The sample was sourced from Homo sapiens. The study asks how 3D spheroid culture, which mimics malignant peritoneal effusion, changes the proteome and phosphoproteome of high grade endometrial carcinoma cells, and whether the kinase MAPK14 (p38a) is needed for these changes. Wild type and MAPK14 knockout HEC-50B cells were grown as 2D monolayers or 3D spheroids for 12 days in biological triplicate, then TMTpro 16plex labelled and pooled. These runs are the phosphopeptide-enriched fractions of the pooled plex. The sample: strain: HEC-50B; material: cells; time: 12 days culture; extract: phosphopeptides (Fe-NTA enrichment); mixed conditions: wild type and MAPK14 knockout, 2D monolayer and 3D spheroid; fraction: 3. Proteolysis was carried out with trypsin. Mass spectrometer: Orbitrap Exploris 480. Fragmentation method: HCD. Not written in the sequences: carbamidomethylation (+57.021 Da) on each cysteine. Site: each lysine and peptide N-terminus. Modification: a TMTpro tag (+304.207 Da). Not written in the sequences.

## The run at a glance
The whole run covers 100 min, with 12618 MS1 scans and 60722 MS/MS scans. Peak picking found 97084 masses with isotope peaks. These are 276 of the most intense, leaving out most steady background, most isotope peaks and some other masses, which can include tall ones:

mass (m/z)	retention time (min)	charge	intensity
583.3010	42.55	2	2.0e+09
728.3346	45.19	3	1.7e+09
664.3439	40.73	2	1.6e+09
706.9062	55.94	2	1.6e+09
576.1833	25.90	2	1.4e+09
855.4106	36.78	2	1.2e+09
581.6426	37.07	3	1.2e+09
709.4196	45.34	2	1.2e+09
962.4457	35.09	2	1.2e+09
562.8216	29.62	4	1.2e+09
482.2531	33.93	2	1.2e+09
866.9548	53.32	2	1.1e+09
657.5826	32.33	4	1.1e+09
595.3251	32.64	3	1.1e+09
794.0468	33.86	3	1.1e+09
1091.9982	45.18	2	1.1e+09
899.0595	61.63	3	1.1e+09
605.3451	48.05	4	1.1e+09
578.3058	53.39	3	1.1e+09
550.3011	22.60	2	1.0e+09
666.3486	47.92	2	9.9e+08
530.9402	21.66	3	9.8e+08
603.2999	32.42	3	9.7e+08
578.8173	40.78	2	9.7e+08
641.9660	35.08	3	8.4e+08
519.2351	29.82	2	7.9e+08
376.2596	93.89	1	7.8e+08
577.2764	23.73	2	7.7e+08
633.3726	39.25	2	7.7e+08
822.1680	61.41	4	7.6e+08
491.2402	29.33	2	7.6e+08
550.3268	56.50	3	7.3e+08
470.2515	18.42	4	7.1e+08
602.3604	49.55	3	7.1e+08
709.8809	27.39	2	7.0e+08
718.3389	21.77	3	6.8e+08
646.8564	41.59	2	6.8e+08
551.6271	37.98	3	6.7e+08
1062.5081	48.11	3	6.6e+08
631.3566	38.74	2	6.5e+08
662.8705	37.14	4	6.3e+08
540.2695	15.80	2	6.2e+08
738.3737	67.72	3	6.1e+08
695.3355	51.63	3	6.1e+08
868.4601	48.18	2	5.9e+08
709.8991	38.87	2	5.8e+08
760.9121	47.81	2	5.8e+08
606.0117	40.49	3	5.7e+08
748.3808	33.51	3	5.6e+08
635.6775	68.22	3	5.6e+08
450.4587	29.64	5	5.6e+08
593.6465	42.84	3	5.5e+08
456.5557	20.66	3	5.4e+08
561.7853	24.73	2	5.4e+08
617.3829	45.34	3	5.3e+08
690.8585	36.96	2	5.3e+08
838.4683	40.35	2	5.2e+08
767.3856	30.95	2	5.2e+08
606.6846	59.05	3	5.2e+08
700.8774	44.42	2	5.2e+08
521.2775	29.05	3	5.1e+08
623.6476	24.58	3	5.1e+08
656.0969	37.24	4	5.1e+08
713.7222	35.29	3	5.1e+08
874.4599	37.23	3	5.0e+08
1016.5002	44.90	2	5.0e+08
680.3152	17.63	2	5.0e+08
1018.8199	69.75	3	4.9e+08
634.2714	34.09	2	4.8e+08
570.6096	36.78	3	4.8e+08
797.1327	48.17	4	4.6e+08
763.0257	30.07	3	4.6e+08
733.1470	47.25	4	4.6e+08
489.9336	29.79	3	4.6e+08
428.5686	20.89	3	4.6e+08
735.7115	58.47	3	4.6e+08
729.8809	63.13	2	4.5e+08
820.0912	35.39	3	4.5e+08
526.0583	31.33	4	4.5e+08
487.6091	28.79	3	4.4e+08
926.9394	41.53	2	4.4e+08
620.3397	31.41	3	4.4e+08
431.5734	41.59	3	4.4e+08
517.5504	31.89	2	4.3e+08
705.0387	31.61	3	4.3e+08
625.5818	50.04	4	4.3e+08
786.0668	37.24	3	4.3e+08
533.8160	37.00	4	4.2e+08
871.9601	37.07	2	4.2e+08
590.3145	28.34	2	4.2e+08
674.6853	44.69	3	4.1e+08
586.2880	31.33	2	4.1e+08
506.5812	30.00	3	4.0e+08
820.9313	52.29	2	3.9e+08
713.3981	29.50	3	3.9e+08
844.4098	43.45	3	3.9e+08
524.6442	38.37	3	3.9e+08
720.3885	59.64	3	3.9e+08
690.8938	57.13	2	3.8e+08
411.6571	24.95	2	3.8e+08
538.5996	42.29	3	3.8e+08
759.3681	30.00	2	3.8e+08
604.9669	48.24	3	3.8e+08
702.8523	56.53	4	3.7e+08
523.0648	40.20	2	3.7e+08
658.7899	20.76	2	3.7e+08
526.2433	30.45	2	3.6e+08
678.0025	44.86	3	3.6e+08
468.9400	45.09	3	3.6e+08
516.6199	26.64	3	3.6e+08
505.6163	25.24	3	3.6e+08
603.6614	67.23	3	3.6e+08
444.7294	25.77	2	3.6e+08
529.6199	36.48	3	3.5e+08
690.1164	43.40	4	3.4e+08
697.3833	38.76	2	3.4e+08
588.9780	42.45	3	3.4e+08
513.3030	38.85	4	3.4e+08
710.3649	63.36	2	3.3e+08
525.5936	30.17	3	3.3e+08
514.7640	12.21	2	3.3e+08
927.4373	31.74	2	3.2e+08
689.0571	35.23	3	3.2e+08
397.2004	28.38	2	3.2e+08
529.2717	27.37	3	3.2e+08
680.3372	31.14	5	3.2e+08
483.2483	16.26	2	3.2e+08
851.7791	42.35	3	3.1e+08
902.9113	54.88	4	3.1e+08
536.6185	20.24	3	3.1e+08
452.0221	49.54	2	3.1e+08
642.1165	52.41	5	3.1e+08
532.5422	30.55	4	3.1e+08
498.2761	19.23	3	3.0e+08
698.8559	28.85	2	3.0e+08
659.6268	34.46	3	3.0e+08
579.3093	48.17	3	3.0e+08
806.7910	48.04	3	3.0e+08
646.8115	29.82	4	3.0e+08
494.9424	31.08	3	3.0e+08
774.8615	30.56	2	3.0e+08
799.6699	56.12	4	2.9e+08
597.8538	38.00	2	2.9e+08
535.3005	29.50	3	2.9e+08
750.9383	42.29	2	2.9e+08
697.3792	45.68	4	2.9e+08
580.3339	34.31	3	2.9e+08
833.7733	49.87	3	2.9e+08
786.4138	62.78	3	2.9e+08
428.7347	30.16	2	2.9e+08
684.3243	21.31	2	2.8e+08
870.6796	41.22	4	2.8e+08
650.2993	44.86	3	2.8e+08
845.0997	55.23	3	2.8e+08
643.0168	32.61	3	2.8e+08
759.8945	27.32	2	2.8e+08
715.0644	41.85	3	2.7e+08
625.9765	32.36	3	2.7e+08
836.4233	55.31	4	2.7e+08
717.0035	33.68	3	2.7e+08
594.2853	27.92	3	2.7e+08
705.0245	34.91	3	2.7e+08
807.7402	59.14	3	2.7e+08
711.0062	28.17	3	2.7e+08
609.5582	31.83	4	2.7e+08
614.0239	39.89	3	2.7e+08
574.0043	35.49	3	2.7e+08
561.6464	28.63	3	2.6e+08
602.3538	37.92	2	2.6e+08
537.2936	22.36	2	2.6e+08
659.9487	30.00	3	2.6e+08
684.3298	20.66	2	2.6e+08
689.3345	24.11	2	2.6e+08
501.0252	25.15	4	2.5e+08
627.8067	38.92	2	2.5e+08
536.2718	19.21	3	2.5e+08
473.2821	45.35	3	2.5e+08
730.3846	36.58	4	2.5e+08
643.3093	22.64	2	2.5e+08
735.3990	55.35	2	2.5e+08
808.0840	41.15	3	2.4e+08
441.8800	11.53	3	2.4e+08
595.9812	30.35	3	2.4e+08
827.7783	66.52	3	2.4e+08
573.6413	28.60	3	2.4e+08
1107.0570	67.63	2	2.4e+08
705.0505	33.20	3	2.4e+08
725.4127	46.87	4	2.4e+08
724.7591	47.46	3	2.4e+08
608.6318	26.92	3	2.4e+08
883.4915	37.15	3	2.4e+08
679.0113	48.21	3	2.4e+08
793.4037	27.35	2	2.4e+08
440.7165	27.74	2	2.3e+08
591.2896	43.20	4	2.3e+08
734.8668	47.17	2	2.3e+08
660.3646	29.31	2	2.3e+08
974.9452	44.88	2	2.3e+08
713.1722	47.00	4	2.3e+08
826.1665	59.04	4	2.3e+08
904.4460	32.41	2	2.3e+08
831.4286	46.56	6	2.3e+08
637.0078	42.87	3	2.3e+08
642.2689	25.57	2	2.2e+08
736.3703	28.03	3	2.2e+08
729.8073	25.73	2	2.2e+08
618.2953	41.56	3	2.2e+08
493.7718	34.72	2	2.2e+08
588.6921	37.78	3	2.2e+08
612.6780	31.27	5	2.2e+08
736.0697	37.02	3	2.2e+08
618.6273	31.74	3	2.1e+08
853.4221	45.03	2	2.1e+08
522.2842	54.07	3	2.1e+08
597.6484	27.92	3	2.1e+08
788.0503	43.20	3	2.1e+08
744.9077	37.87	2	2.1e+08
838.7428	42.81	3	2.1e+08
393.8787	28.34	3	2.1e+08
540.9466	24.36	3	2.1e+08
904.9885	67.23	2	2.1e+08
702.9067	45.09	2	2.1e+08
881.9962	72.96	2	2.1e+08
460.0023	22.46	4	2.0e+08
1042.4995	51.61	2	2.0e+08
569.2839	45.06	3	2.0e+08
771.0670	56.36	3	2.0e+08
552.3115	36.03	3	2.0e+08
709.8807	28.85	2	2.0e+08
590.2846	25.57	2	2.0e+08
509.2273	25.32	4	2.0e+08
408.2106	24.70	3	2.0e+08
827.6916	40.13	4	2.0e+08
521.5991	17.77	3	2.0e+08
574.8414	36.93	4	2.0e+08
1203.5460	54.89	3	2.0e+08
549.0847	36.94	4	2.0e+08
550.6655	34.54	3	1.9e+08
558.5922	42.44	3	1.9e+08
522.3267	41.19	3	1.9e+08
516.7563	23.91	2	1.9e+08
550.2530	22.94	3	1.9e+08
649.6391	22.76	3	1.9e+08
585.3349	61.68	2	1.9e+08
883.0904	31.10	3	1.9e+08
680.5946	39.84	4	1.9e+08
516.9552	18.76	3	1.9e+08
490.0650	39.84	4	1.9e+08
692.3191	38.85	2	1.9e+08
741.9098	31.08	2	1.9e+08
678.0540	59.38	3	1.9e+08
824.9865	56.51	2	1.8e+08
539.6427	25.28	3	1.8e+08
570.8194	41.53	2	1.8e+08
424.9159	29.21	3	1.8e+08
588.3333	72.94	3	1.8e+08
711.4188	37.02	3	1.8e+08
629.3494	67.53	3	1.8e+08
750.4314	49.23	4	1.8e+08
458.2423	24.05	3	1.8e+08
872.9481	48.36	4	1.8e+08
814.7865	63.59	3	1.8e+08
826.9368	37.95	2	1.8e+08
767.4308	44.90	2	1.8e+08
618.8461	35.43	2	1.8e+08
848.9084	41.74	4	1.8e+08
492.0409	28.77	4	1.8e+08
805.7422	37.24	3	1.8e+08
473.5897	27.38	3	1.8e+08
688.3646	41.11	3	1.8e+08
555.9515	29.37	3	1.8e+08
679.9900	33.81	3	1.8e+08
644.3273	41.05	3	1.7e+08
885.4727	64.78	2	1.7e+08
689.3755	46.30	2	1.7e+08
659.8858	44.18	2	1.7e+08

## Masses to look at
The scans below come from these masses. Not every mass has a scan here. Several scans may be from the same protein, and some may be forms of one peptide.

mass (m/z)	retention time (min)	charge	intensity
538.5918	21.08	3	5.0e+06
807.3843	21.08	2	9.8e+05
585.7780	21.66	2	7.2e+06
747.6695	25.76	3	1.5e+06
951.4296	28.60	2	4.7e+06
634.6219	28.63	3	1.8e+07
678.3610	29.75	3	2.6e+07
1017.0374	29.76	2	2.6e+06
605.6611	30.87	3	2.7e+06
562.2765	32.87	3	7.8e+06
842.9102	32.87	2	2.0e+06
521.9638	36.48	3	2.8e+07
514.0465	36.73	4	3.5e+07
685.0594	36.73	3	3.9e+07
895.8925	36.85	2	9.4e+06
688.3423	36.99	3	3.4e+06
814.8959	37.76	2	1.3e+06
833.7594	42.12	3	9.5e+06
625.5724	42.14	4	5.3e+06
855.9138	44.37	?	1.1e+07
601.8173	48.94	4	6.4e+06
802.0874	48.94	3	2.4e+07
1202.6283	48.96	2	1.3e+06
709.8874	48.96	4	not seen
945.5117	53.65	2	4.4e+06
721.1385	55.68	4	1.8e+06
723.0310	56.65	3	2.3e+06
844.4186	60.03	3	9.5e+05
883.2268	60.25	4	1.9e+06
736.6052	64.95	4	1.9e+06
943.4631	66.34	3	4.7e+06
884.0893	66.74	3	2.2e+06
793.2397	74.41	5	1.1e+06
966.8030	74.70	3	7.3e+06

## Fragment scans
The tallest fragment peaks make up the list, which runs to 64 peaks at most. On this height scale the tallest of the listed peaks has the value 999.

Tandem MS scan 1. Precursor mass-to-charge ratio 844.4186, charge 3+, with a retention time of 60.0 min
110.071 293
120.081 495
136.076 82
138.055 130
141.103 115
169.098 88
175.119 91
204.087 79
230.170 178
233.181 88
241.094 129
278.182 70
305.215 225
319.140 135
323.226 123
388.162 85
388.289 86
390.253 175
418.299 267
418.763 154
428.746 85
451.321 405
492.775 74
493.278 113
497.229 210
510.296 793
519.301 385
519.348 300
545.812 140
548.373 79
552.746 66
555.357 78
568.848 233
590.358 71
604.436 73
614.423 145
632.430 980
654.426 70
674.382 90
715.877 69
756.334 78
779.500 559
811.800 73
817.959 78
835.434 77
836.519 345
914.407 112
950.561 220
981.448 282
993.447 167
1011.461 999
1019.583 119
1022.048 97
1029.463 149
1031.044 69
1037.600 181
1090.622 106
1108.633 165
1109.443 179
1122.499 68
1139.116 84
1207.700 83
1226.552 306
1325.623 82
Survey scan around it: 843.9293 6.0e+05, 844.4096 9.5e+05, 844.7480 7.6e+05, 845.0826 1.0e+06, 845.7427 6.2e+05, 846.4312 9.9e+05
Suggested sequence: LTIFGNSAVSQPASSSNHS[+79.9663]SR [speculative]; alternatively LTIFGNSAVSQPASSS[+79.9663]NHSSR [speculative]; alternatively LTIFGNSAVSQPASS[+79.9663]SNHSSR [speculative]; alternatively LTIFGNSAVSQPASSSNHSS[+79.9663]R [speculative]
Same sequence; the site is what is uncertain.
Source protein: E3 ubiquitin-protein ligase NEDD4 (NEDD4, P46934)
Assigned peaks for the leading candidate: 175.119 y1, 1109.443 y10, 418.299 b1, 519.348 b2, 632.430 b3, 779.500 b4, 836.519 b5, 950.561 b6, 1037.600 b7, 1108.633 b8, 1207.700 b9, 756.334 y7-H3PO4, 914.407 y9-H3PO4, 1011.461 y10-H3PO4, 1226.552 y12-H3PO4, 1325.623 y13-H3PO4, 614.423 b3-H2O, 1019.583 b7-H2O, 1090.622 b8-H2O, 604.436 a3, 141.103 internal-PA-CO, 169.098 internal-PA, 319.140 internal-FGN, 110.071 Imm-H, 120.081 Imm-F, 305.215 intact tag

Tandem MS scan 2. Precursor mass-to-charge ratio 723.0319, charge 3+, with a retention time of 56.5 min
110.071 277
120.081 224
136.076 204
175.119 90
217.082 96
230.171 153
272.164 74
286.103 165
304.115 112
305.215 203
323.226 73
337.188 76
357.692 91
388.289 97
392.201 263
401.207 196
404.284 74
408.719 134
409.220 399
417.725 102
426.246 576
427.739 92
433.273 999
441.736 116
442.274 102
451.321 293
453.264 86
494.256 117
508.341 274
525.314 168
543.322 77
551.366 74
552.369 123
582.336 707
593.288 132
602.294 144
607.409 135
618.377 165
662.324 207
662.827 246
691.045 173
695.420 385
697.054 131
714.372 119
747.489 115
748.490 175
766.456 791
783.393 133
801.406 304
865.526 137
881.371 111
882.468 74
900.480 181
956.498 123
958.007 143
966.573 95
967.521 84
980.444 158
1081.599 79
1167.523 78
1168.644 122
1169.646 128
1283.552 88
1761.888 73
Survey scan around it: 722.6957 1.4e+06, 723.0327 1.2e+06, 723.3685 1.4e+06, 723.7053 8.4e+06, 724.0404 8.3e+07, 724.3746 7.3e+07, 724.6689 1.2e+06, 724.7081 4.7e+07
Suggested sequence: QPS[+79.9663]DSVSDTVALGVPGPR isolated at M+1 [firm]
Source protein: Phosphofurin acidic cluster sorting protein 2 (PACS2, Q86VP3)
Assigned peaks: 175.119 y1, 426.246 y4, 525.314 y5, 582.336 y6, 695.420 y7, 766.456 y8, 865.526 y9, 966.573 y10, 1081.599 y11, 433.273 b1, 409.220 y4-NH3, 714.372 b4-H3PO4, 801.406 b5-H3PO4, 881.371 b5-H2O, 900.480 b6-H3PO4, 980.444 b6-H2O, 1283.552 b9-H2O, 217.082 internal-DT, 286.103 internal-SDT-H2O, 304.115 internal-SDT, 305.215 intact tag

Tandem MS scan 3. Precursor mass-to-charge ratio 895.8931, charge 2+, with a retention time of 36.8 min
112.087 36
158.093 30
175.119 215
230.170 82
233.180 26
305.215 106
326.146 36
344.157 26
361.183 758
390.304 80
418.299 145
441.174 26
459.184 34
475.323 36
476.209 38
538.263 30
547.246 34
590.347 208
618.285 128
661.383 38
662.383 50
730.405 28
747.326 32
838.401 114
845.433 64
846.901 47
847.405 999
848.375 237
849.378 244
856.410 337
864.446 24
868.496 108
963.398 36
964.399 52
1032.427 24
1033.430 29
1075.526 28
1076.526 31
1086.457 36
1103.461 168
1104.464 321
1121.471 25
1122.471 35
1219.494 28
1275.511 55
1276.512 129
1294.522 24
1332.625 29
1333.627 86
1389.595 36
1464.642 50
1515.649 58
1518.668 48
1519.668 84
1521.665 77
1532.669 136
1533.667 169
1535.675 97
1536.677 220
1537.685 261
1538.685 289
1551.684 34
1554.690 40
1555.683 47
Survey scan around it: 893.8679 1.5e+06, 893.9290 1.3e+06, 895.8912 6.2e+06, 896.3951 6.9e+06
Suggested sequence: LGDAS[+79.9663]DTEAADGER [firm]
Source protein: Centrosomal protein of 170 kDa protein B (CEP170B, Q9Y4F5)
Assigned peaks: 175.119 y1, 361.183 y3, 476.209 y4, 547.246 y5, 618.285 y6, 747.326 y7, 848.375 y8, 963.398 y9, 418.299 b1, 475.323 b2, 590.347 b3, 661.383 b4, 158.093 y1-NH3, 344.157 y3-NH3, 459.184 y4-NH3, 1032.427 y10-H3PO4, 1103.461 y11-H3PO4, 1275.511 y13-H3PO4, 730.405 b5-H3PO4, 845.433 b6-H3PO4, 1075.526 b8-H3PO4, 1332.625 b11-H3PO4, 390.304 a1, 846.901 precursor-H3PO4²⁺, 112.087 Imm-R-NH3, 305.215 intact tag, 849.378 y8+i, 1033.430 y10-H3PO4+i, 1076.526 b8-H3PO4+i

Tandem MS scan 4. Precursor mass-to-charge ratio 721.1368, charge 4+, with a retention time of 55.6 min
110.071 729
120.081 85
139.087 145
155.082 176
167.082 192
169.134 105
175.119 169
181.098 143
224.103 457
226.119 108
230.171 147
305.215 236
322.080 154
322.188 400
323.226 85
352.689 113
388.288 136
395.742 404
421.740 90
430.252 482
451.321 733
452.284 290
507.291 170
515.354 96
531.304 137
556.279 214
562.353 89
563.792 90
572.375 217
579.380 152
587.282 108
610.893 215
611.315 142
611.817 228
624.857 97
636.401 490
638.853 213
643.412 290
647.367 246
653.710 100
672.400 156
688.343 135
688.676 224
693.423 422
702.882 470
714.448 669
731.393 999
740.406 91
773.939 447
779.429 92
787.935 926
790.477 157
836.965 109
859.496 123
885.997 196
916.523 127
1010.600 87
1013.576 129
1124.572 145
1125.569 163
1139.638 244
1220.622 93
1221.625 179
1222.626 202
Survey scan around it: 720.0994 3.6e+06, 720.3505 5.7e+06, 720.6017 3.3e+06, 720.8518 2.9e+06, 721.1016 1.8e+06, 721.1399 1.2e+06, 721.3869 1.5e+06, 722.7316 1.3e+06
Suggested sequence: PLGAAPQAEHQGLPVPGS[+79.9663]PGGQK [firm]
Source protein: Centrosomal protein of 170 kDa protein B (CEP170B, Q9Y4F5)
Assigned peaks: 451.321 y1, 579.380 y2, 636.401 y3, 693.423 y4, 790.477 y5, 395.742 y5²⁺, 556.279 y8²⁺, 515.354 b2, 572.375 b3, 643.412 b4, 714.448 b5, 1010.600 b8, 1139.638 b9, 638.853 b10²⁺, 702.882 b11²⁺, 731.393 b12²⁺, 787.935 b13²⁺, 885.997 b15²⁺, 562.353 y2-NH3, 859.496 y6-H3PO4, 430.252 y6-H3PO4²⁺, 916.523 y7-H3PO4, 1013.576 y8-H3PO4, 507.291 y8-H3PO4²⁺, 779.429 b13-NH3²⁺, 155.082 internal-PG, 226.119 internal-PQ, 322.080 internal-PGS[+79.9663], 110.071 Imm-H, 305.215 intact tag

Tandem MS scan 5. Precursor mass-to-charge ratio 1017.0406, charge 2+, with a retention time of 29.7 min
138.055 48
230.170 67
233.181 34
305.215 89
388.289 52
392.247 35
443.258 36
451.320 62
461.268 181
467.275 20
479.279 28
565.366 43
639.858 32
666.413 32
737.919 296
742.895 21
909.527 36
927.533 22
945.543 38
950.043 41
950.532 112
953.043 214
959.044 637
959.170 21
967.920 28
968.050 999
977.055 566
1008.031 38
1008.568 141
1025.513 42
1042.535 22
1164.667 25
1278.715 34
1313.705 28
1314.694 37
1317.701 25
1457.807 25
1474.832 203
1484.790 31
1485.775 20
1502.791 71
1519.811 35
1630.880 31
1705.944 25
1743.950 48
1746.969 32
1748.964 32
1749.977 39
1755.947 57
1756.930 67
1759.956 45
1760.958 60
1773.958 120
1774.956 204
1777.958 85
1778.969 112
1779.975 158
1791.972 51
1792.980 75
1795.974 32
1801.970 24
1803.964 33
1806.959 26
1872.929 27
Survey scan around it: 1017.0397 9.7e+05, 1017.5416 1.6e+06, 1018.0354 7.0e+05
Suggested sequence: SS[+79.9663]PVNRPSSATNK [firm]
Source protein: E1A-binding protein p400 (EP400, Q96L91)
Assigned peaks: 451.320 y1, 565.366 y2, 666.413 y3, 1008.568 y7, 1164.667 y8, 1278.715 y9, 639.858 y9²⁺, 1474.832 y11, 737.919 y11²⁺, 392.247 b1, 1025.513 b6, 1457.807 y11-NH3, 461.268 b2-H3PO4, 927.533 b6-H3PO4, 1484.790 b12-H3PO4, 742.895 b12-H3PO4²⁺, 968.050 precursor-H3PO4²⁺, 1008.031 precursor-H2O²⁺, 467.275 internal-PVNR, 305.215 intact tag

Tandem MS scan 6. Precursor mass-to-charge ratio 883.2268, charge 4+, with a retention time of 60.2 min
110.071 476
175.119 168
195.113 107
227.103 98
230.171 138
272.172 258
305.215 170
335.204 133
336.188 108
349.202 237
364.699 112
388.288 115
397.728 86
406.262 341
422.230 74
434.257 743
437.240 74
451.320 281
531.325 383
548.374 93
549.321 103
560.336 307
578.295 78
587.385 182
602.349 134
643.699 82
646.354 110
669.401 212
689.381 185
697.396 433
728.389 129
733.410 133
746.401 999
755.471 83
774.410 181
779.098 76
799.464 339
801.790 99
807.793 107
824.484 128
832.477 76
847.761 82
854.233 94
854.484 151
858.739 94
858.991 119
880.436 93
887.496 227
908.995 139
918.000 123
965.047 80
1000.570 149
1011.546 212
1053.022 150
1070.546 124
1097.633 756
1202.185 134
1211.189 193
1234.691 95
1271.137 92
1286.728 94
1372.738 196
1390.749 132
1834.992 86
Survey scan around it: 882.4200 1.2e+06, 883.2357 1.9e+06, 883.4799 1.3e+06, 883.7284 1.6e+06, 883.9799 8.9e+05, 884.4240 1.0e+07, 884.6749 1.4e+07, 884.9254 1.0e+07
Suggested sequence: EPASGPPAPGKPPHISS[+79.9663]HPLLQDLAATR [tentative]; alternatively EPASGPPAPGKPPHIS[+79.9663]SHPLLQDLAATR [tentative]
Same sequence; the site is what is uncertain.
Source protein: Centrosomal protein of 170 kDa protein B (CEP170B, Q9Y4F5)
Assigned peaks for the leading candidate: 175.119 y1, 531.325 y5, 646.354 y6, 774.410 y7, 887.496 y8, 1097.633 y10, 549.321 y10²⁺, 1234.691 y11, 434.257 b1, 602.349 b3, 689.381 b4, 746.401 b5, 1011.546 b8, 799.464 b11²⁺, 965.047 b14²⁺, 643.699 b14³⁺, 1390.749 y13-H3PO4, 1834.992 y17-H3PO4, 918.000 y17-H3PO4²⁺, 1211.189 y20-H3PO4²⁺, 728.389 b5-H2O, 406.262 a1, 858.739 precursor-H3PO4⁴⁺, 195.113 internal-PP, 587.385 internal-PGK, 755.471 internal-PAPGK, 110.071 Imm-H, 305.215 intact tag, 858.991 precursor-H3PO4⁴⁺+i

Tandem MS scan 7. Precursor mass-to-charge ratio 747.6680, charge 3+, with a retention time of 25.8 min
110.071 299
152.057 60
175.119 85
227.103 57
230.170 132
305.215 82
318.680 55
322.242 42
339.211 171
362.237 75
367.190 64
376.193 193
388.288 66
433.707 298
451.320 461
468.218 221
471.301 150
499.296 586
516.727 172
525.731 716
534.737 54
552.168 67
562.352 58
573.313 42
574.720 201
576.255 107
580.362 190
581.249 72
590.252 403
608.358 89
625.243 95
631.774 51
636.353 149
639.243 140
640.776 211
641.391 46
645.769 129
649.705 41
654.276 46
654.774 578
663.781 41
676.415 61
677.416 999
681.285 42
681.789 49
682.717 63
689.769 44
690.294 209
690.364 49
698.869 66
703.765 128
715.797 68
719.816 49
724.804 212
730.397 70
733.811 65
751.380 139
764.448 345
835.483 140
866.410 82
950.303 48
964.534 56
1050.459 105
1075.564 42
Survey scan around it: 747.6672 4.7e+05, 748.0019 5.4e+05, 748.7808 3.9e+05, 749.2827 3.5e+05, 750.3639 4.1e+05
Suggested sequence: GHHDDS[+79.9663]DEEASPEK [firm]
Source protein: Centrosome-associated protein 350 (CEP350, Q5VT06)
Assigned peaks: 451.320 y1, 580.362 y2, 677.416 y3, 339.211 y3²⁺, 764.448 y4, 835.483 y5, 964.534 y6, 362.237 b1, 499.296 b2, 636.353 b3, 318.680 b3²⁺, 751.380 b4, 376.193 b4²⁺, 866.410 b5, 433.707 b5²⁺, 574.720 b7²⁺, 639.243 b8²⁺, 703.765 b9²⁺, 562.352 y2-H2O, 1075.564 y7-H2O, 367.190 b4-H2O²⁺, 468.218 b6-H3PO4²⁺, 1050.459 b7-H3PO4, 525.731 b7-H3PO4²⁺, 590.252 b8-H3PO4²⁺, 654.774 b9-H3PO4²⁺, 690.294 b10-H3PO4²⁺, 733.811 b11-H3PO4²⁺, 471.301 a2, 608.358 a3, 227.103 internal-PE, 110.071 Imm-H, 305.215 intact tag

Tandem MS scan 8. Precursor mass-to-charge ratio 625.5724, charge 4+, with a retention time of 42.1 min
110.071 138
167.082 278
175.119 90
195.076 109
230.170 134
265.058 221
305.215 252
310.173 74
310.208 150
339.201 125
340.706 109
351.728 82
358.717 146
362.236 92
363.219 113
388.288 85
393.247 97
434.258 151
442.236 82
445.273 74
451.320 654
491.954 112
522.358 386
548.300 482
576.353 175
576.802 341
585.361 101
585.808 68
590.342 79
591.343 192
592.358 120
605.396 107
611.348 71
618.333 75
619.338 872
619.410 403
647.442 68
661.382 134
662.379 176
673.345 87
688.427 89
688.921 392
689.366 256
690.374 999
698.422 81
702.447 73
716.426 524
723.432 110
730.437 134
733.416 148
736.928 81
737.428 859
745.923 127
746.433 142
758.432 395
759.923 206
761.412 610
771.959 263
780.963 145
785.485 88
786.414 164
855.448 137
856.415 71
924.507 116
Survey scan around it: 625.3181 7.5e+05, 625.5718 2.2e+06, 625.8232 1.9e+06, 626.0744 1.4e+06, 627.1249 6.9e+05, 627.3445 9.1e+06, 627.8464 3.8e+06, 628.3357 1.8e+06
Suggested sequence: ENAAAPS[+79.9663]PVRAPAPS[+79.9663]PAK [firm]
Source protein: Paralemmin-1 (PALM, O75781)
Assigned peaks: 451.320 y1, 522.358 y2, 619.410 y3, 310.208 y3²⁺, 786.414 y4, 442.236 y5²⁺, 434.258 b1, 548.300 b2, 619.338 b3, 690.374 b4, 761.412 b5, 688.427 y4-H3PO4, 785.485 y5-H3PO4, 393.247 y5-H3PO4²⁺, 688.921 y11-H3PO4²⁺, 673.345 b4-NH3, 759.923 b13-H3PO4²⁺, 591.343 a3, 662.379 a4, 733.416 a5, 265.058 internal-PS[+79.9663], 592.358 internal-PVRAPA, 305.215 intact tag

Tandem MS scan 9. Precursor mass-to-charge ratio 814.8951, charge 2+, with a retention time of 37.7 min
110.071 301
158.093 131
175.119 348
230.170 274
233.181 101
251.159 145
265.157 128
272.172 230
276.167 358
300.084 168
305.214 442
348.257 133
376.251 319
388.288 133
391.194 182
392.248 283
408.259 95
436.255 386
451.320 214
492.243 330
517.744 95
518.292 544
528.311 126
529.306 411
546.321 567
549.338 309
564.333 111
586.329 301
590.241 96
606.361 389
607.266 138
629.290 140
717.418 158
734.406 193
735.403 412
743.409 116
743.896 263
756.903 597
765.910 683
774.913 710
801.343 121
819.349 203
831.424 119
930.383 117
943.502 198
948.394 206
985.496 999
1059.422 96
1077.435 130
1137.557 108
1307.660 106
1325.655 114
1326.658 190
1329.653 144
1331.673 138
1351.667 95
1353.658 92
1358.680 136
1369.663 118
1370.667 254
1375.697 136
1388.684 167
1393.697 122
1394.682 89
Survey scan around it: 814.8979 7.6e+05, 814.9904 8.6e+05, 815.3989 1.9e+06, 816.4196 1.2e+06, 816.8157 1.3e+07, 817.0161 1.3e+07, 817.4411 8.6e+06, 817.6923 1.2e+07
Suggested sequence: ATS[+79.9663]PGPTDLETR [good]
Source protein: Centrosome-associated protein 350 (CEP350, Q5VT06)
Assigned peaks: 175.119 y1, 276.167 y2, 518.292 y4, 831.424 y7, 985.496 y9, 376.251 b1, 158.093 y1-NH3, 546.321 b3-H3PO4, 348.257 a1, 765.910 precursor-H3PO4²⁺, 305.214 intact tag

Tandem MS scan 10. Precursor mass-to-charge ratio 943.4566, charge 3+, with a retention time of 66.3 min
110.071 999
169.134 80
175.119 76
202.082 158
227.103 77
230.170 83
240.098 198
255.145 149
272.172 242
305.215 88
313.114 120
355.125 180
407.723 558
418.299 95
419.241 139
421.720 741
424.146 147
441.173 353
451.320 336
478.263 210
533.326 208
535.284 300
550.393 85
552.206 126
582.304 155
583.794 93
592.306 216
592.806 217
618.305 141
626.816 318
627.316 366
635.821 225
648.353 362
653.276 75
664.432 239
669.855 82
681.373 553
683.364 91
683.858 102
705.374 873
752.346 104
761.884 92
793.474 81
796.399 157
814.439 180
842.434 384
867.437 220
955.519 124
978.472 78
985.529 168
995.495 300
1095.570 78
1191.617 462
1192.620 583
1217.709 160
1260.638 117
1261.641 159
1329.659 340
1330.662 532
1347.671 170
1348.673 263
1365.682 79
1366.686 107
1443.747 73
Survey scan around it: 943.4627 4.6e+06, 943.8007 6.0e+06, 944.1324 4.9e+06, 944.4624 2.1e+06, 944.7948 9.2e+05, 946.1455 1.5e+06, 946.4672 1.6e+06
Suggested sequence: LDDGHLNNSLSS[+79.9663]PVQADVYFPR [fair]; alternatively LDDGHLNNS[+79.9663]LSSPVQADVYFPR [speculative]
Same sequence; the site is what is uncertain.
Source protein: Galectin-related protein (LGALSL, Q3ZCW2)
Assigned peaks for the leading candidate: 175.119 y1, 272.172 y2, 419.241 y3, 582.304 y4, 681.373 y5, 796.399 y6, 867.437 y7, 995.495 y8, 1191.617 y10, 418.299 b1, 533.326 b2, 648.353 b3, 705.374 b4, 842.434 b5, 421.720 b5²⁺, 955.519 b6, 478.263 b6²⁺, 535.284 b7²⁺, 592.306 b8²⁺, 635.821 b9²⁺, 255.145 y2-NH3, 978.472 y8-NH3, 1260.638 y11-H3PO4, 1347.671 y12-H3PO4, 583.794 b8-NH3²⁺, 626.816 b9-H2O²⁺, 1366.686 b10-NH3, 683.364 b10-H2O²⁺, 814.439 a5, 202.082 internal-NS, 110.071 Imm-H, 305.215 intact tag, 592.806 b8²⁺+i, 627.316 b9-H2O²⁺+i, 1192.620 y10+i, 1261.641 y11-H3PO4+i, 1348.673 y12-H3PO4+i

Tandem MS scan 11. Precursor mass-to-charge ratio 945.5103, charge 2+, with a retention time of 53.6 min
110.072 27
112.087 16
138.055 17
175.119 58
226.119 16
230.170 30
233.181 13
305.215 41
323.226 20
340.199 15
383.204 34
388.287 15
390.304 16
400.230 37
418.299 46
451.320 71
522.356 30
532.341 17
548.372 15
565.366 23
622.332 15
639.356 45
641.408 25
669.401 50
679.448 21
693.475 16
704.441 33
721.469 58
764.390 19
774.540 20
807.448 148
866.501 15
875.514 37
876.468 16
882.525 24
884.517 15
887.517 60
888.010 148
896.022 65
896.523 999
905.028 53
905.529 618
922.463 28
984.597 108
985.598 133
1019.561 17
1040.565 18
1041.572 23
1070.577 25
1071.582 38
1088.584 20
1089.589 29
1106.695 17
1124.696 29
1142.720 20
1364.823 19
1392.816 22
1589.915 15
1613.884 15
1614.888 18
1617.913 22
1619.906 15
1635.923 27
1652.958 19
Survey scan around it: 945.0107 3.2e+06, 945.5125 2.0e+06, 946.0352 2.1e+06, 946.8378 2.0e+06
Suggested sequence: LFRPPS[+79.9663]PAPAAPGAR isolated at M+1 [firm]
Source protein: Threonylcarbamoyl-AMP synthase (YRDC, Q86U90)
Assigned peaks: 175.119 y1, 400.230 y4, 639.356 y7, 807.448 y9, 418.299 b1, 565.366 b2, 721.469 b3, 383.204 y4-NH3, 622.332 y7-NH3, 876.468 y10-H3PO4, 1070.577 y12-H3PO4, 704.441 b3-NH3, 984.597 b6-H3PO4, 390.304 a1, 693.475 a3, 896.022 precursor-H3PO4²⁺, 112.087 Imm-R-NH3, 305.215 intact tag, 896.523 precursor-H3PO4²⁺+i, 985.598 b6-H3PO4+i, 1071.582 y12-H3PO4+i

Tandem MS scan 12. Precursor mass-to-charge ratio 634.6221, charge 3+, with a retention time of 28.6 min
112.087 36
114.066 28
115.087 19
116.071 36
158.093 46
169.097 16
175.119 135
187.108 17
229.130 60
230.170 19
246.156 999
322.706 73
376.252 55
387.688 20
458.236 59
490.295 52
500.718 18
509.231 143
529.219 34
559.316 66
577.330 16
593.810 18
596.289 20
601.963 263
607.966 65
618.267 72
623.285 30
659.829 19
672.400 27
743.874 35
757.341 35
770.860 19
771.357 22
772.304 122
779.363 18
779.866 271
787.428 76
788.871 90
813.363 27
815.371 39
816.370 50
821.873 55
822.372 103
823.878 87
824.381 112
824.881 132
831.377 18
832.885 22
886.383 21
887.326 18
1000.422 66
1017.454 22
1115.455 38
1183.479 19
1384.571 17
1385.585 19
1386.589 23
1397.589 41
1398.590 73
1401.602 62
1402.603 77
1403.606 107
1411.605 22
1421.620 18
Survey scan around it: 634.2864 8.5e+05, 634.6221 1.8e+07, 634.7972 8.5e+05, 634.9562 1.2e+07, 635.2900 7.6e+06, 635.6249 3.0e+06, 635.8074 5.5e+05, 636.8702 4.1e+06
Suggested sequence: ANS[+79.9663]LDNERCPDAR [firm]
Source protein: Phosphofurin acidic cluster sorting protein 2 (PACS2, Q86VP3)
Assigned peaks: 175.119 y1, 246.156 y2, 458.236 y4, 618.267 y5, 387.688 y6²⁺, 1017.454 y8, 509.231 y8²⁺, 623.285 y10²⁺, 376.252 b1, 490.295 b2, 158.093 y1-NH3, 229.130 y2-NH3, 757.341 y6-NH3, 886.383 y7-NH3, 1000.422 y8-NH3, 500.718 y8-NH3²⁺, 1115.455 y9-NH3, 559.316 b3-H3PO4, 672.400 b4-H3PO4, 787.428 b5-H3PO4, 593.810 b8-H3PO4²⁺, 779.866 b11-H3PO4²⁺, 601.963 precursor-H3PO4³⁺, 529.219 internal-RCPD, 112.087 Imm-R-NH3

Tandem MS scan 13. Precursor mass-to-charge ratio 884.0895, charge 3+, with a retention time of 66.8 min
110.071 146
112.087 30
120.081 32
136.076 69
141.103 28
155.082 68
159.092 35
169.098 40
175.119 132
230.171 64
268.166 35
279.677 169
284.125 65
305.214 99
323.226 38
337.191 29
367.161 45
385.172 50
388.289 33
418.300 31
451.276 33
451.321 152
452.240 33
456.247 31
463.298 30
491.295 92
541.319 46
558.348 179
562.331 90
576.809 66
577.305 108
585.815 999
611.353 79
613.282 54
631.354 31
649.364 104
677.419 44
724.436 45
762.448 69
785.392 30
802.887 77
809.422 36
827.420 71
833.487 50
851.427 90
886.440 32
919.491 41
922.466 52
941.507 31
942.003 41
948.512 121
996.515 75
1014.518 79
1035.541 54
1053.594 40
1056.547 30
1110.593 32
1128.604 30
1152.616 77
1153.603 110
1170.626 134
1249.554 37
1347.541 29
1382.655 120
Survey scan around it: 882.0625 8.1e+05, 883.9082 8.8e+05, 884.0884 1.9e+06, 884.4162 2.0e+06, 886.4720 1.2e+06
Suggested sequence: WASLADSYS[+79.9663]DPGLTEDGLGRR [good]; alternatively WASLADS[+79.9663]YSDPGLTEDGLGRR [speculative]
Same sequence; the site is what is uncertain.
Source protein: Centrosomal protein of 170 kDa protein B (CEP170B, Q9Y4F5)
Assigned peaks for the leading candidate: 175.119 y1, 558.348 y5, 279.677 y5²⁺, 337.191 y6²⁺, 452.240 y8²⁺, 1170.626 y11, 585.815 y11²⁺, 491.295 b1, 562.331 b2, 649.364 b3, 762.448 b4, 833.487 b5, 948.512 b6, 1035.541 b7, 541.319 y5-NH3, 785.392 y7-NH3, 886.440 y8-NH3, 1056.547 y10-NH3, 1152.616 y11-H2O, 1153.603 y11-NH3, 576.809 y11-H2O²⁺, 577.305 y11-NH3²⁺, 802.887 y15-H3PO4²⁺, 631.354 b3-H2O, 1382.655 b10-H3PO4, 463.298 a1, 851.427 precursor-H3PO4³⁺, 155.082 internal-PG, 268.166 internal-PGL, 613.282 internal-PGLTED, 112.087 Imm-R-NH3, 136.076 Imm-Y, 159.092 Imm-W, 305.214 intact tag

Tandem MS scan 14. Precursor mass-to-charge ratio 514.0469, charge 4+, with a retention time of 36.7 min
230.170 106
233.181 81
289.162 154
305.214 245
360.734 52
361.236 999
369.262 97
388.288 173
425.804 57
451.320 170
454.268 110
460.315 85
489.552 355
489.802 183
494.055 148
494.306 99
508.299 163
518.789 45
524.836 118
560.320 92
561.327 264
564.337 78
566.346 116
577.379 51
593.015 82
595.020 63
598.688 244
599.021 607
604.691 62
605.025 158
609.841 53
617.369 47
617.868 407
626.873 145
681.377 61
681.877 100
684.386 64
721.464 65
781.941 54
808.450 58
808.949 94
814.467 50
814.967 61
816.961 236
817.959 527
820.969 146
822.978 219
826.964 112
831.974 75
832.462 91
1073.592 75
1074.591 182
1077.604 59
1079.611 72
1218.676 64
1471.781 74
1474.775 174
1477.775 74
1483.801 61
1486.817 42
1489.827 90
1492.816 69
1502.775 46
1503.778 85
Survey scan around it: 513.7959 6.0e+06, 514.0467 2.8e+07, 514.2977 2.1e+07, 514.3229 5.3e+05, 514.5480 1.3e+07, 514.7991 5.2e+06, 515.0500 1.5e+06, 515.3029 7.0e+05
Suggested sequence: KLS[+79.9663]EADNRK [firm]
Source protein: Translocon-associated protein subunit gamma (SSR3, Q9UNL2)
Assigned peaks: 451.320 y1, 721.464 y3, 361.236 y3²⁺, 454.268 y5²⁺, 518.789 y6²⁺, 369.262 b1²⁺, 425.804 b2²⁺, 1218.676 y8-H3PO4, 609.841 y8-H3PO4²⁺, 460.315 b3-H3PO4²⁺, 524.836 b4-H3PO4²⁺, 617.868 b6-H3PO4²⁺, 489.552 precursor-H3PO4⁴⁺, 305.214 intact tag, 489.802 precursor-H3PO4⁴⁺+i

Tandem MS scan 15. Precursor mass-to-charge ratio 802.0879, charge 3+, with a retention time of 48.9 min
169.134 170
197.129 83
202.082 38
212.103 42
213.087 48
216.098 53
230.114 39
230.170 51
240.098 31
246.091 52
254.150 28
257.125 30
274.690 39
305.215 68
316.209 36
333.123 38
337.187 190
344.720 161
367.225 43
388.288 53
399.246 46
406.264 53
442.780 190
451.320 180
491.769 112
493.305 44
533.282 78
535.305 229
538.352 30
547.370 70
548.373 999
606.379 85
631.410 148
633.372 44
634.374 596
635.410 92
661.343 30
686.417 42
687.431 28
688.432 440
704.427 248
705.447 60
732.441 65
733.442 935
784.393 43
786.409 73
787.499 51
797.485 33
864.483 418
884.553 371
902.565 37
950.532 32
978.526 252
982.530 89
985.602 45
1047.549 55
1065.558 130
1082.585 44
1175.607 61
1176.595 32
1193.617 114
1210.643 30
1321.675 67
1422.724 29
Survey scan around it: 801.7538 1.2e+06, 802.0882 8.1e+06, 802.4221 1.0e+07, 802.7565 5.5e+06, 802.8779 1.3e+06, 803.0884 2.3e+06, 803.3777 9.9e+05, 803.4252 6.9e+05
Suggested sequence: TEVVMNSQQTPVGT[+79.9663]PK [firm]
Source protein: Paralemmin-1 (PALM, O75781)
Assigned peaks: 451.320 y1, 548.373 y2, 274.690 y2²⁺, 786.409 y4, 982.530 y6, 491.769 y6²⁺, 406.264 b1, 535.305 b2, 634.374 b3, 733.442 b4, 864.483 b5, 978.526 b6, 1065.558 b7, 1193.617 b8, 1321.675 b9, 1422.724 b10, 631.410 y3-H3PO4, 316.209 y3-H3PO4²⁺, 688.432 y4-H3PO4, 344.720 y4-H3PO4²⁺, 787.499 y5-H3PO4, 884.553 y6-H3PO4, 442.780 y6-H3PO4²⁺, 985.602 y7-H3PO4, 493.305 y7-H3PO4²⁺, 533.282 y7-H2O²⁺, 661.343 y9-H2O²⁺, 1047.549 b7-H2O, 1175.607 b8-H2O, 1176.595 b8-NH3, 606.379 a3, 705.447 a4, 950.532 a6, 169.134 internal-PV-CO, 197.129 internal-PV, 202.082 internal-NS, 212.103 internal-QT-H2O, 216.098 internal-SQ, 230.114 internal-QT, 246.091 internal-MN, 254.150 internal-PVG, 257.125 internal-QQ, 333.123 internal-MNS, 305.215 intact tag

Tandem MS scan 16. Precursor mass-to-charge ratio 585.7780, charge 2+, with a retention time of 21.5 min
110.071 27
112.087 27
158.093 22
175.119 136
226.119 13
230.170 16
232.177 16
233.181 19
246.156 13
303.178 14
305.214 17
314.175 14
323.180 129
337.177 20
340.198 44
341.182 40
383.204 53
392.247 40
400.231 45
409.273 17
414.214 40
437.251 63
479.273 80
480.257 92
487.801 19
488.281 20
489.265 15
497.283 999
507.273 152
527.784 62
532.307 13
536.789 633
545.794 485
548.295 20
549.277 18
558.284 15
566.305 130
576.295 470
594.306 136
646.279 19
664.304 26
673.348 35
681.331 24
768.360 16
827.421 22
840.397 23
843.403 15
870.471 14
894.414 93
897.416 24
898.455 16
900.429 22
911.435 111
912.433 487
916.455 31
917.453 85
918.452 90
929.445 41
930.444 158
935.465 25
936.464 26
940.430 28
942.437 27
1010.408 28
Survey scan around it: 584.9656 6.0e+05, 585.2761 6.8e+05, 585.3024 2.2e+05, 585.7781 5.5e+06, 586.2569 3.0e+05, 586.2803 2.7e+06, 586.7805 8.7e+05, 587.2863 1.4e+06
Suggested sequence: SDS[+79.9663]PPRQ [firm]
Source protein: Cyclin-L2 (CCNL2, Q96S94)
Assigned peaks: 303.178 y2, 400.231 y3, 497.283 y4, 392.247 b1, 507.273 b2, 383.204 y3-NH3, 479.273 y4-H2O, 480.257 y4-NH3, 566.305 y5-H3PO4, 681.331 y6-H3PO4, 489.265 b2-H2O, 576.295 b3-H3PO4, 673.348 b4-H3PO4, 646.279 a3, 536.789 precursor-H3PO4²⁺, 112.087 Imm-R-NH3, 305.214 intact tag

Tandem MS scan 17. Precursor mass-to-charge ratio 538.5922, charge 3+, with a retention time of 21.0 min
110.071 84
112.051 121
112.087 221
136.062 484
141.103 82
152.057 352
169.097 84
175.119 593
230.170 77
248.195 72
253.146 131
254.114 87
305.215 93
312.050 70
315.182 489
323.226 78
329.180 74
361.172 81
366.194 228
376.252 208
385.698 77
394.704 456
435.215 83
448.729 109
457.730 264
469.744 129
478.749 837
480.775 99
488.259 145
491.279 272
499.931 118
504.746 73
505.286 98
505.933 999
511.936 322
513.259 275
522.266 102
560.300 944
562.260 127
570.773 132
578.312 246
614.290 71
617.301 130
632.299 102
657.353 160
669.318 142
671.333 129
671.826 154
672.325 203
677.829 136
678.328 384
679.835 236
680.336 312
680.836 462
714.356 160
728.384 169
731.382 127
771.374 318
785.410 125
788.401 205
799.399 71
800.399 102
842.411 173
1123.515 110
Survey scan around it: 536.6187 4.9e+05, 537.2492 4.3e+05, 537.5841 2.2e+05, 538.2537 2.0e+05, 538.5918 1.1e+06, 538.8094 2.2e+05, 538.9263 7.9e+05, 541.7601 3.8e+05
Suggested sequence: ADS[+79.9663]PAGPESSRR [firm]
Source protein: Centrosomal protein of 170 kDa protein B (CEP170B, Q9Y4F5)
Assigned peaks: 175.119 y1, 505.286 y4, 253.146 y4²⁺, 731.382 y6, 366.194 y6²⁺, 788.401 y7, 394.704 y7²⁺, 478.749 y9²⁺, 376.252 b1, 491.279 b2, 488.259 y4-NH3, 617.301 y5-NH3, 714.356 y6-NH3, 771.374 y7-NH3, 385.698 y7-H2O²⁺, 842.411 y8-NH3, 469.744 y9-H2O²⁺, 513.259 y10-H3PO4²⁺, 570.773 y11-H3PO4²⁺, 560.300 b3-H3PO4, 657.353 b4-H3PO4, 728.384 b5-H3PO4, 785.410 b6-H3PO4, 671.333 b11-H3PO4²⁺, 505.933 precursor-H3PO4³⁺, 141.103 internal-PA-CO, 169.097 internal-PA, 112.087 Imm-R-NH3, 305.215 intact tag

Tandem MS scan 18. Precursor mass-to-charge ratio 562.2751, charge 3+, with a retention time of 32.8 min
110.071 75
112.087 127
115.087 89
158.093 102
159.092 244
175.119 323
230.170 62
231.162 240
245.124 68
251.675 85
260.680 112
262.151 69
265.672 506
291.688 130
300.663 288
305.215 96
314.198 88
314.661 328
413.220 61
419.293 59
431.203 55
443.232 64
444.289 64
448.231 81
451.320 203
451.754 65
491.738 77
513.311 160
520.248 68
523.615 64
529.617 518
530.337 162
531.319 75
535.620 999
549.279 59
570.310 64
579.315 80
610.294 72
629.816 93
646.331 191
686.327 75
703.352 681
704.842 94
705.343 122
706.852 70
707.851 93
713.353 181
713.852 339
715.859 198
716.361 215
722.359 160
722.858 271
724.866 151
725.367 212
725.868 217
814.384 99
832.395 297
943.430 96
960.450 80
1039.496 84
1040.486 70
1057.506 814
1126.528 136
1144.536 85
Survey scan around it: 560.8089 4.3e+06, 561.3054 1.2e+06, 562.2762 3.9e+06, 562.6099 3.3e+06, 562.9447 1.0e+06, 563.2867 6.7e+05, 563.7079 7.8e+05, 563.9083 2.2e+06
Suggested sequence: RS[+79.9663]PQEGPTWSR [firm]
Source protein: Centrosomal protein of 170 kDa protein B (CEP170B, Q9Y4F5)
Assigned peaks: 175.119 y1, 262.151 y2, 448.231 y3, 549.279 y4, 646.331 y5, 703.352 y6, 832.395 y7, 960.450 y8, 1057.506 y9, 231.162 b1²⁺, 314.661 b2²⁺, 725.367 b3, 491.738 b5²⁺, 1039.496 b6, 520.248 b6²⁺, 158.093 y1-NH3, 245.124 y2-NH3, 431.203 y3-NH3, 686.327 y6-NH3, 814.384 y7-H2O, 943.430 y8-NH3, 1040.486 y9-NH3, 1126.528 y10-H3PO4, 530.337 b2-H3PO4, 265.672 b2-H3PO4²⁺, 314.198 b3-H3PO4²⁺, 570.310 b8-H3PO4²⁺, 529.617 precursor-H3PO4³⁺, 112.087 Imm-R-NH3, 159.092 Imm-W, 305.215 intact tag

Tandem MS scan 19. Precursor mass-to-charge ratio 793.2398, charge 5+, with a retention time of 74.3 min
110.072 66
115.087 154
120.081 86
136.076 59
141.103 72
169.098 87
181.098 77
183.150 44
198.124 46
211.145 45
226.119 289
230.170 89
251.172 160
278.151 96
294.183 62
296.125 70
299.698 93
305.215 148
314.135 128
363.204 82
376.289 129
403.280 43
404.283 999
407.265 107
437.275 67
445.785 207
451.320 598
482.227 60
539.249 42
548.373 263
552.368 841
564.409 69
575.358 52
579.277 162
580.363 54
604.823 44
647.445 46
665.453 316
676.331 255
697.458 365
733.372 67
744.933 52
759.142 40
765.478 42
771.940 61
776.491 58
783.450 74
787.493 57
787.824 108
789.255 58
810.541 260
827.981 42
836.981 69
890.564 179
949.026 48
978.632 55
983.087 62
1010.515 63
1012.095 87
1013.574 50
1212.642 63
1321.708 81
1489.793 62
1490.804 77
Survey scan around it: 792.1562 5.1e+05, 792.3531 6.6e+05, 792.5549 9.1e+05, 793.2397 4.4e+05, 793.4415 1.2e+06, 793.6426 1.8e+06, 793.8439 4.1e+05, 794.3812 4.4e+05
Suggested sequence: VPPVLPAPLTPHGTS[+79.9663]PVGPPTPPPAPTDPQLTK [speculative]; alternatively VPPVLPAPLTPHGTSPVGPPT[+79.9663]PPPAPTDPQLTK [speculative]; alternatively VPPVLPAPLT[+79.9663]PHGTSPVGPPTPPPAPTDPQLTK [speculative]
Same sequence; the site is what is uncertain.
Source protein: Centrosomal protein of 170 kDa protein B (CEP170B, Q9Y4F5), if the peptide is right
Assigned peaks for the leading candidate: 451.320 y1, 552.368 y2, 665.453 y3, 890.564 y5, 445.785 y5²⁺, 783.450 y12²⁺, 404.283 b1, 697.458 b4, 810.541 b5, 978.632 b7, 647.445 y3-H2O, 776.491 y4-NH3, 437.275 y5-NH3²⁺, 376.289 a1, 141.103 internal-PA-CO, 169.098 internal-PA, 183.150 internal-LP-CO, 198.124 internal-PQ-CO, 211.145 internal-LP, 226.119 internal-PQ, 294.183 internal-PPV, 296.125 internal-PTD-H2O, 314.135 internal-PTD, 363.204 internal-PPPA, 407.265 internal-PPVL, 482.227 internal-PAPTD, 539.249 internal-PTDPQ, 575.358 internal-PPVLPA, 579.277 internal-PPAPTD, 110.072 Imm-H, 305.215 intact tag

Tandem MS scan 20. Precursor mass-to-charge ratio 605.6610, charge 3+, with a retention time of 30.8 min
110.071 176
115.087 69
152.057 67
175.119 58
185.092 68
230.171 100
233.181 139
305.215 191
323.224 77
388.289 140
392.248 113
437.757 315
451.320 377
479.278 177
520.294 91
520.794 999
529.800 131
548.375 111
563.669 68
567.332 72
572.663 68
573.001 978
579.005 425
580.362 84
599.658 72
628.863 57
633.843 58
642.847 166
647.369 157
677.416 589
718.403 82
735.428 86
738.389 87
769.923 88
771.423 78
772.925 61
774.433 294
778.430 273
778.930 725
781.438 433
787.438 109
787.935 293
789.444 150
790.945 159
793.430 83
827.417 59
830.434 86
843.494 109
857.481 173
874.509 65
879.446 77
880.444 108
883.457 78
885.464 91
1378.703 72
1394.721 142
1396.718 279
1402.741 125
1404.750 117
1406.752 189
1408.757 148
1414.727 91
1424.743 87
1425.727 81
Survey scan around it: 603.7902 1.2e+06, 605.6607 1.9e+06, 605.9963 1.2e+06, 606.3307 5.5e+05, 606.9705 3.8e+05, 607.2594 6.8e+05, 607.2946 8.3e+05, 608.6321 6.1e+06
Suggested sequence: SSPAARPS[+79.9663]PEK [firm]
Source protein: Centrosomal protein of 170 kDa protein B (CEP170B, Q9Y4F5)
Assigned peaks: 451.320 y1, 580.362 y2, 677.416 y3, 392.248 b1, 479.278 b2, 647.369 b4, 718.403 b5, 874.509 b6, 437.757 b6²⁺, 843.494 y5-H3PO4, 857.481 b6-NH3, 520.794 b8-H3PO4²⁺, 633.843 b10-H3PO4²⁺, 573.001 precursor-H3PO4³⁺, 599.658 precursor-H2O³⁺, 305.215 intact tag

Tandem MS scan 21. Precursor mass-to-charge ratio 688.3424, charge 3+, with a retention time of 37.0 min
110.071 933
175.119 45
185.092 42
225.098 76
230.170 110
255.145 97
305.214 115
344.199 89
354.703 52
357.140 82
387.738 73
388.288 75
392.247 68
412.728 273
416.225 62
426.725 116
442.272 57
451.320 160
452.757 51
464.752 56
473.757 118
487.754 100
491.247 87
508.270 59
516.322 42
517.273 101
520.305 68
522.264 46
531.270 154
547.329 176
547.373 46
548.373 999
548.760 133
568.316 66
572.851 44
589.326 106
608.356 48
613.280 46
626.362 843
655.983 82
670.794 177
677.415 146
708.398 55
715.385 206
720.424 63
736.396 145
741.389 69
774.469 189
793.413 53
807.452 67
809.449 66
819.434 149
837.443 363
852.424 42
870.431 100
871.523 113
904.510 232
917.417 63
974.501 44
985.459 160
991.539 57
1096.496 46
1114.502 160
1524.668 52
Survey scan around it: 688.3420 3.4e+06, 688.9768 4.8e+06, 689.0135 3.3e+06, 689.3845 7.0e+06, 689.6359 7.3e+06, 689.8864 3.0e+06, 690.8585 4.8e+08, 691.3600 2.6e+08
Suggested sequence: SQS[+79.9663]FTHSPSGDPK [good]
Source protein: Centrosomal protein of 170 kDa protein B (CEP170B, Q9Y4F5)
Assigned peaks: 451.320 y1, 548.373 y2, 720.424 y4, 807.452 y5, 904.510 y6, 452.757 y6²⁺, 991.539 y7, 392.247 b1, 520.305 b2, 589.326 b3-H3PO4, 736.396 b4-H3PO4, 837.443 b5-H3PO4, 917.417 b5-H2O, 974.501 b6-H3PO4, 487.754 b6-H3PO4²⁺, 531.270 b7-H3PO4²⁺, 185.092 internal-SP, 225.098 internal-HS, 357.140 internal-PSGD, 110.071 Imm-H, 305.214 intact tag

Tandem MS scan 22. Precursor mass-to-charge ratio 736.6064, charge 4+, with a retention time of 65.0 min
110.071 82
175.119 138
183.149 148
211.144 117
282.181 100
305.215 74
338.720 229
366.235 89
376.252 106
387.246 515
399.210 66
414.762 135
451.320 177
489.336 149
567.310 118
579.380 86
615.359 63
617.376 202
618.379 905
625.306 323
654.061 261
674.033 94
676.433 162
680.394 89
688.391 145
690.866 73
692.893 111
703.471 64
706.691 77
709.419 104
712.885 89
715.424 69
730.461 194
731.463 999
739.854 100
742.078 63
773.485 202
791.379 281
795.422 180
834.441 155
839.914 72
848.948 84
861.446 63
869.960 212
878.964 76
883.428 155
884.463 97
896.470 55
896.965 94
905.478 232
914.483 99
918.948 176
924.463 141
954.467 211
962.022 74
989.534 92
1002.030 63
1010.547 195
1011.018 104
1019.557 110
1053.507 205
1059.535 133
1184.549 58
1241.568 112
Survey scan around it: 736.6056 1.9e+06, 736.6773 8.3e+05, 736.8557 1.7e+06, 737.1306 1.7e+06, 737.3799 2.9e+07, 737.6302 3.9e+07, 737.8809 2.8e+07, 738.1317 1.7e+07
Suggested sequence: FDLDEEMGPPGSS[+79.9663]PTPEPPQK [tentative]; alternatively FDLDEEMGPPGSSPT[+79.9663]PEPPQK [speculative]; alternatively FDLDEEMGPPGS[+79.9663]SPTPEPPQK [speculative]
Same sequence; the site is what is uncertain.
Source protein: Endonuclease 8-like 2 (NEIL2, Q969S2)
Assigned peaks for the leading candidate: 451.320 y1, 579.380 y2, 676.433 y3, 338.720 y3²⁺, 773.485 y4, 387.246 y4²⁺, 567.310 b2, 680.394 b3, 795.422 b4, 924.463 b5, 1053.507 b6, 1184.549 b7, 1241.568 b8, 896.965 y15-H3PO4²⁺, 896.470 a5, 305.215 intact tag

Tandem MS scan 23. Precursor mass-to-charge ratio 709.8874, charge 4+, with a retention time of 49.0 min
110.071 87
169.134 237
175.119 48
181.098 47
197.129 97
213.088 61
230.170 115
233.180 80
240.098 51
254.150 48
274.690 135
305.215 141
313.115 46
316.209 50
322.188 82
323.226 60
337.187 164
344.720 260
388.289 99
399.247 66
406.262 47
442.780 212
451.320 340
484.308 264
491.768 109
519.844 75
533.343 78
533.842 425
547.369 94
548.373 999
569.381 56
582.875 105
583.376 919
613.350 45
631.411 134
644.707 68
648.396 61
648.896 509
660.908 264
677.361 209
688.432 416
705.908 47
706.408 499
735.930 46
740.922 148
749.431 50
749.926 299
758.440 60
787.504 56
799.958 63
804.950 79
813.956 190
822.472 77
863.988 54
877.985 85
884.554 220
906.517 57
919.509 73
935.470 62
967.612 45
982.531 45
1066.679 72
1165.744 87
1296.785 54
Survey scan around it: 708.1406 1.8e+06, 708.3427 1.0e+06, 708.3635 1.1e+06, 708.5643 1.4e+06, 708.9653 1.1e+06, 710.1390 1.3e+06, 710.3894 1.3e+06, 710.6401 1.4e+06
Against scan 15, the neutral mass is about 432.28 Da heavier. Shared peaks include scan 15's y1, y2, y2²⁺, y6 and y6²⁺. Shifted by that mass: that scan's b4 to 1165.744 (b5 here), b5 to 1296.785 (b6 here).
Suggested sequence: KTEVVMNSQQTPVGT[+79.9663]PK [good]
Source protein: Paralemmin-1 (PALM, O75781)
Assigned peaks: 451.320 y1, 548.373 y2, 274.690 y2²⁺, 982.531 y6, 491.768 y6²⁺, 935.470 y14²⁺, 967.612 b3, 484.308 b3²⁺, 1066.679 b4, 533.842 b4²⁺, 1165.744 b5, 583.376 b5²⁺, 1296.785 b6, 648.896 b6²⁺, 749.431 b8²⁺, 631.411 y3-H3PO4, 316.209 y3-H3PO4²⁺, 688.432 y4-H3PO4, 344.720 y4-H3PO4²⁺, 787.504 y5-H3PO4, 884.554 y6-H3PO4, 442.780 y6-H3PO4²⁺, 740.922 b8-NH3²⁺, 804.950 b9-NH3²⁺, 919.509 b11-NH3²⁺, 169.134 internal-PV-CO, 197.129 internal-PV, 254.150 internal-PVG, 305.215 intact tag

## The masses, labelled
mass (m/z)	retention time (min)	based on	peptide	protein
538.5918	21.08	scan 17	ADS[+79.9663]PAGPESSRR	CEP170B
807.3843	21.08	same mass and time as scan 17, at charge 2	ADS[+79.9663]PAGPESSRR	CEP170B
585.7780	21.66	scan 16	SDS[+79.9663]PPRQ	CCNL2
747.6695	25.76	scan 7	GHHDDS[+79.9663]DEEASPEK	CEP350
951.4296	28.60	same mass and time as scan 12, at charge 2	ANS[+79.9663]LDNERCPDAR	PACS2
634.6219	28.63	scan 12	ANS[+79.9663]LDNERCPDAR	PACS2
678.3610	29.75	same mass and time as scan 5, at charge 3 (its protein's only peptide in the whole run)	SS[+79.9663]PVNRPSSATNK	EP400 (rests on one peptide)
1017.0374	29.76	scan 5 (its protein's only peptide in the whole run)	SS[+79.9663]PVNRPSSATNK	EP400 (rests on one peptide)
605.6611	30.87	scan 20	SSPAARPS[+79.9663]PEK	CEP170B
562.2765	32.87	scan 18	RS[+79.9663]PQEGPTWSR	CEP170B
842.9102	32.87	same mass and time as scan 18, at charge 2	RS[+79.9663]PQEGPTWSR	CEP170B
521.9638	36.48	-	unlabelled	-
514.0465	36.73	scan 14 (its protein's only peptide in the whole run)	KLS[+79.9663]EADNRK	SSR3 (rests on one peptide)
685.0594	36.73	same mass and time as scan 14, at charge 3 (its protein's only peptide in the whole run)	KLS[+79.9663]EADNRK	SSR3 (rests on one peptide)
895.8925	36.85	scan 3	LGDAS[+79.9663]DTEAADGER	CEP170B
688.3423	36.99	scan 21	SQS[+79.9663]FTHSPSGDPK	CEP170B
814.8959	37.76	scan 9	ATS[+79.9663]PGPTDLETR	CEP350
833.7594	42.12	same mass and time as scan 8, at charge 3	ENAAAPS[+79.9663]PVRAPAPS[+79.9663]PAK	PALM
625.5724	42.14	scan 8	ENAAAPS[+79.9663]PVRAPAPS[+79.9663]PAK	PALM
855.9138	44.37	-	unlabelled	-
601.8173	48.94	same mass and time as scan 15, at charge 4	TEVVMNSQQTPVGT[+79.9663]PK	PALM
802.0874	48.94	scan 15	TEVVMNSQQTPVGT[+79.9663]PK	PALM
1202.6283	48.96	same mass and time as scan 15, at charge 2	TEVVMNSQQTPVGT[+79.9663]PK	PALM
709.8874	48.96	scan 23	KTEVVMNSQQTPVGT[+79.9663]PK	PALM
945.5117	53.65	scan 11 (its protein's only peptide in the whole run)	LFRPPS[+79.9663]PAPAAPGAR isolated at M+1	YRDC (rests on one peptide)
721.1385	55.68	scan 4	PLGAAPQAEHQGLPVPGS[+79.9663]PGGQK	CEP170B
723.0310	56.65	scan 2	QPS[+79.9663]DSVSDTVALGVPGPR isolated at M+1	PACS2
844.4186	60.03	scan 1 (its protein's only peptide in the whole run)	LTIFGNSAVSQPASSSNHS[+79.9663]SR (site uncertain)	NEDD4 (rests on one peptide)
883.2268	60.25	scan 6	EPASGPPAPGKPPHISS[+79.9663]HPLLQDLAATR (site uncertain)	CEP170B
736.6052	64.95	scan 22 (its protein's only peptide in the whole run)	FDLDEEMGPPGSS[+79.9663]PTPEPPQK (site uncertain)	NEIL2 (rests on one peptide)
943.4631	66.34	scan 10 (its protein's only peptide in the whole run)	LDDGHLNNSLSS[+79.9663]PVQADVYFPR (site uncertain)	LGALSL (rests on one peptide)
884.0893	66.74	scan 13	WASLADSYS[+79.9663]DPGLTEDGLGRR (site uncertain)	CEP170B
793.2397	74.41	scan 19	VPPVLPAPLTPHGTS[+79.9663]PVGPPTPPPAPTDPQLTK (only a guess)	CEP170B, if the peptide is right
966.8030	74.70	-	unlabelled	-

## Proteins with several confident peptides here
- Scans 2 and 12: 2 peptides of Phosphofurin acidic cluster sorting protein 2 (PACS2, Q86VP3). These scans cover residues 364-381 and 451-463 of its 889 residues.
- Scans 3, 4, 6, 13, 17, 18, 20 and 21: 8 peptides of Centrosomal protein of 170 kDa protein B (CEP170B, Q9Y4F5). These scans cover residues 419-431, 511-521, 638-660, 665-685, 709-720, 771-781, 872-899 and 1131-1144 of its 1589 residues. Scan 19 may belong here too.
- Scans 7 and 9: 2 peptides of Centrosome-associated protein 350 (CEP350, Q5VT06). These scans cover residues 1643-1656 and 1816-1827 of its 3117 residues.
- Scans 8, 15 and 23: 3 peptides of Paralemmin-1 (PALM, O75781). These scans cover residues 110-127 and 131-147 of its 387 residues.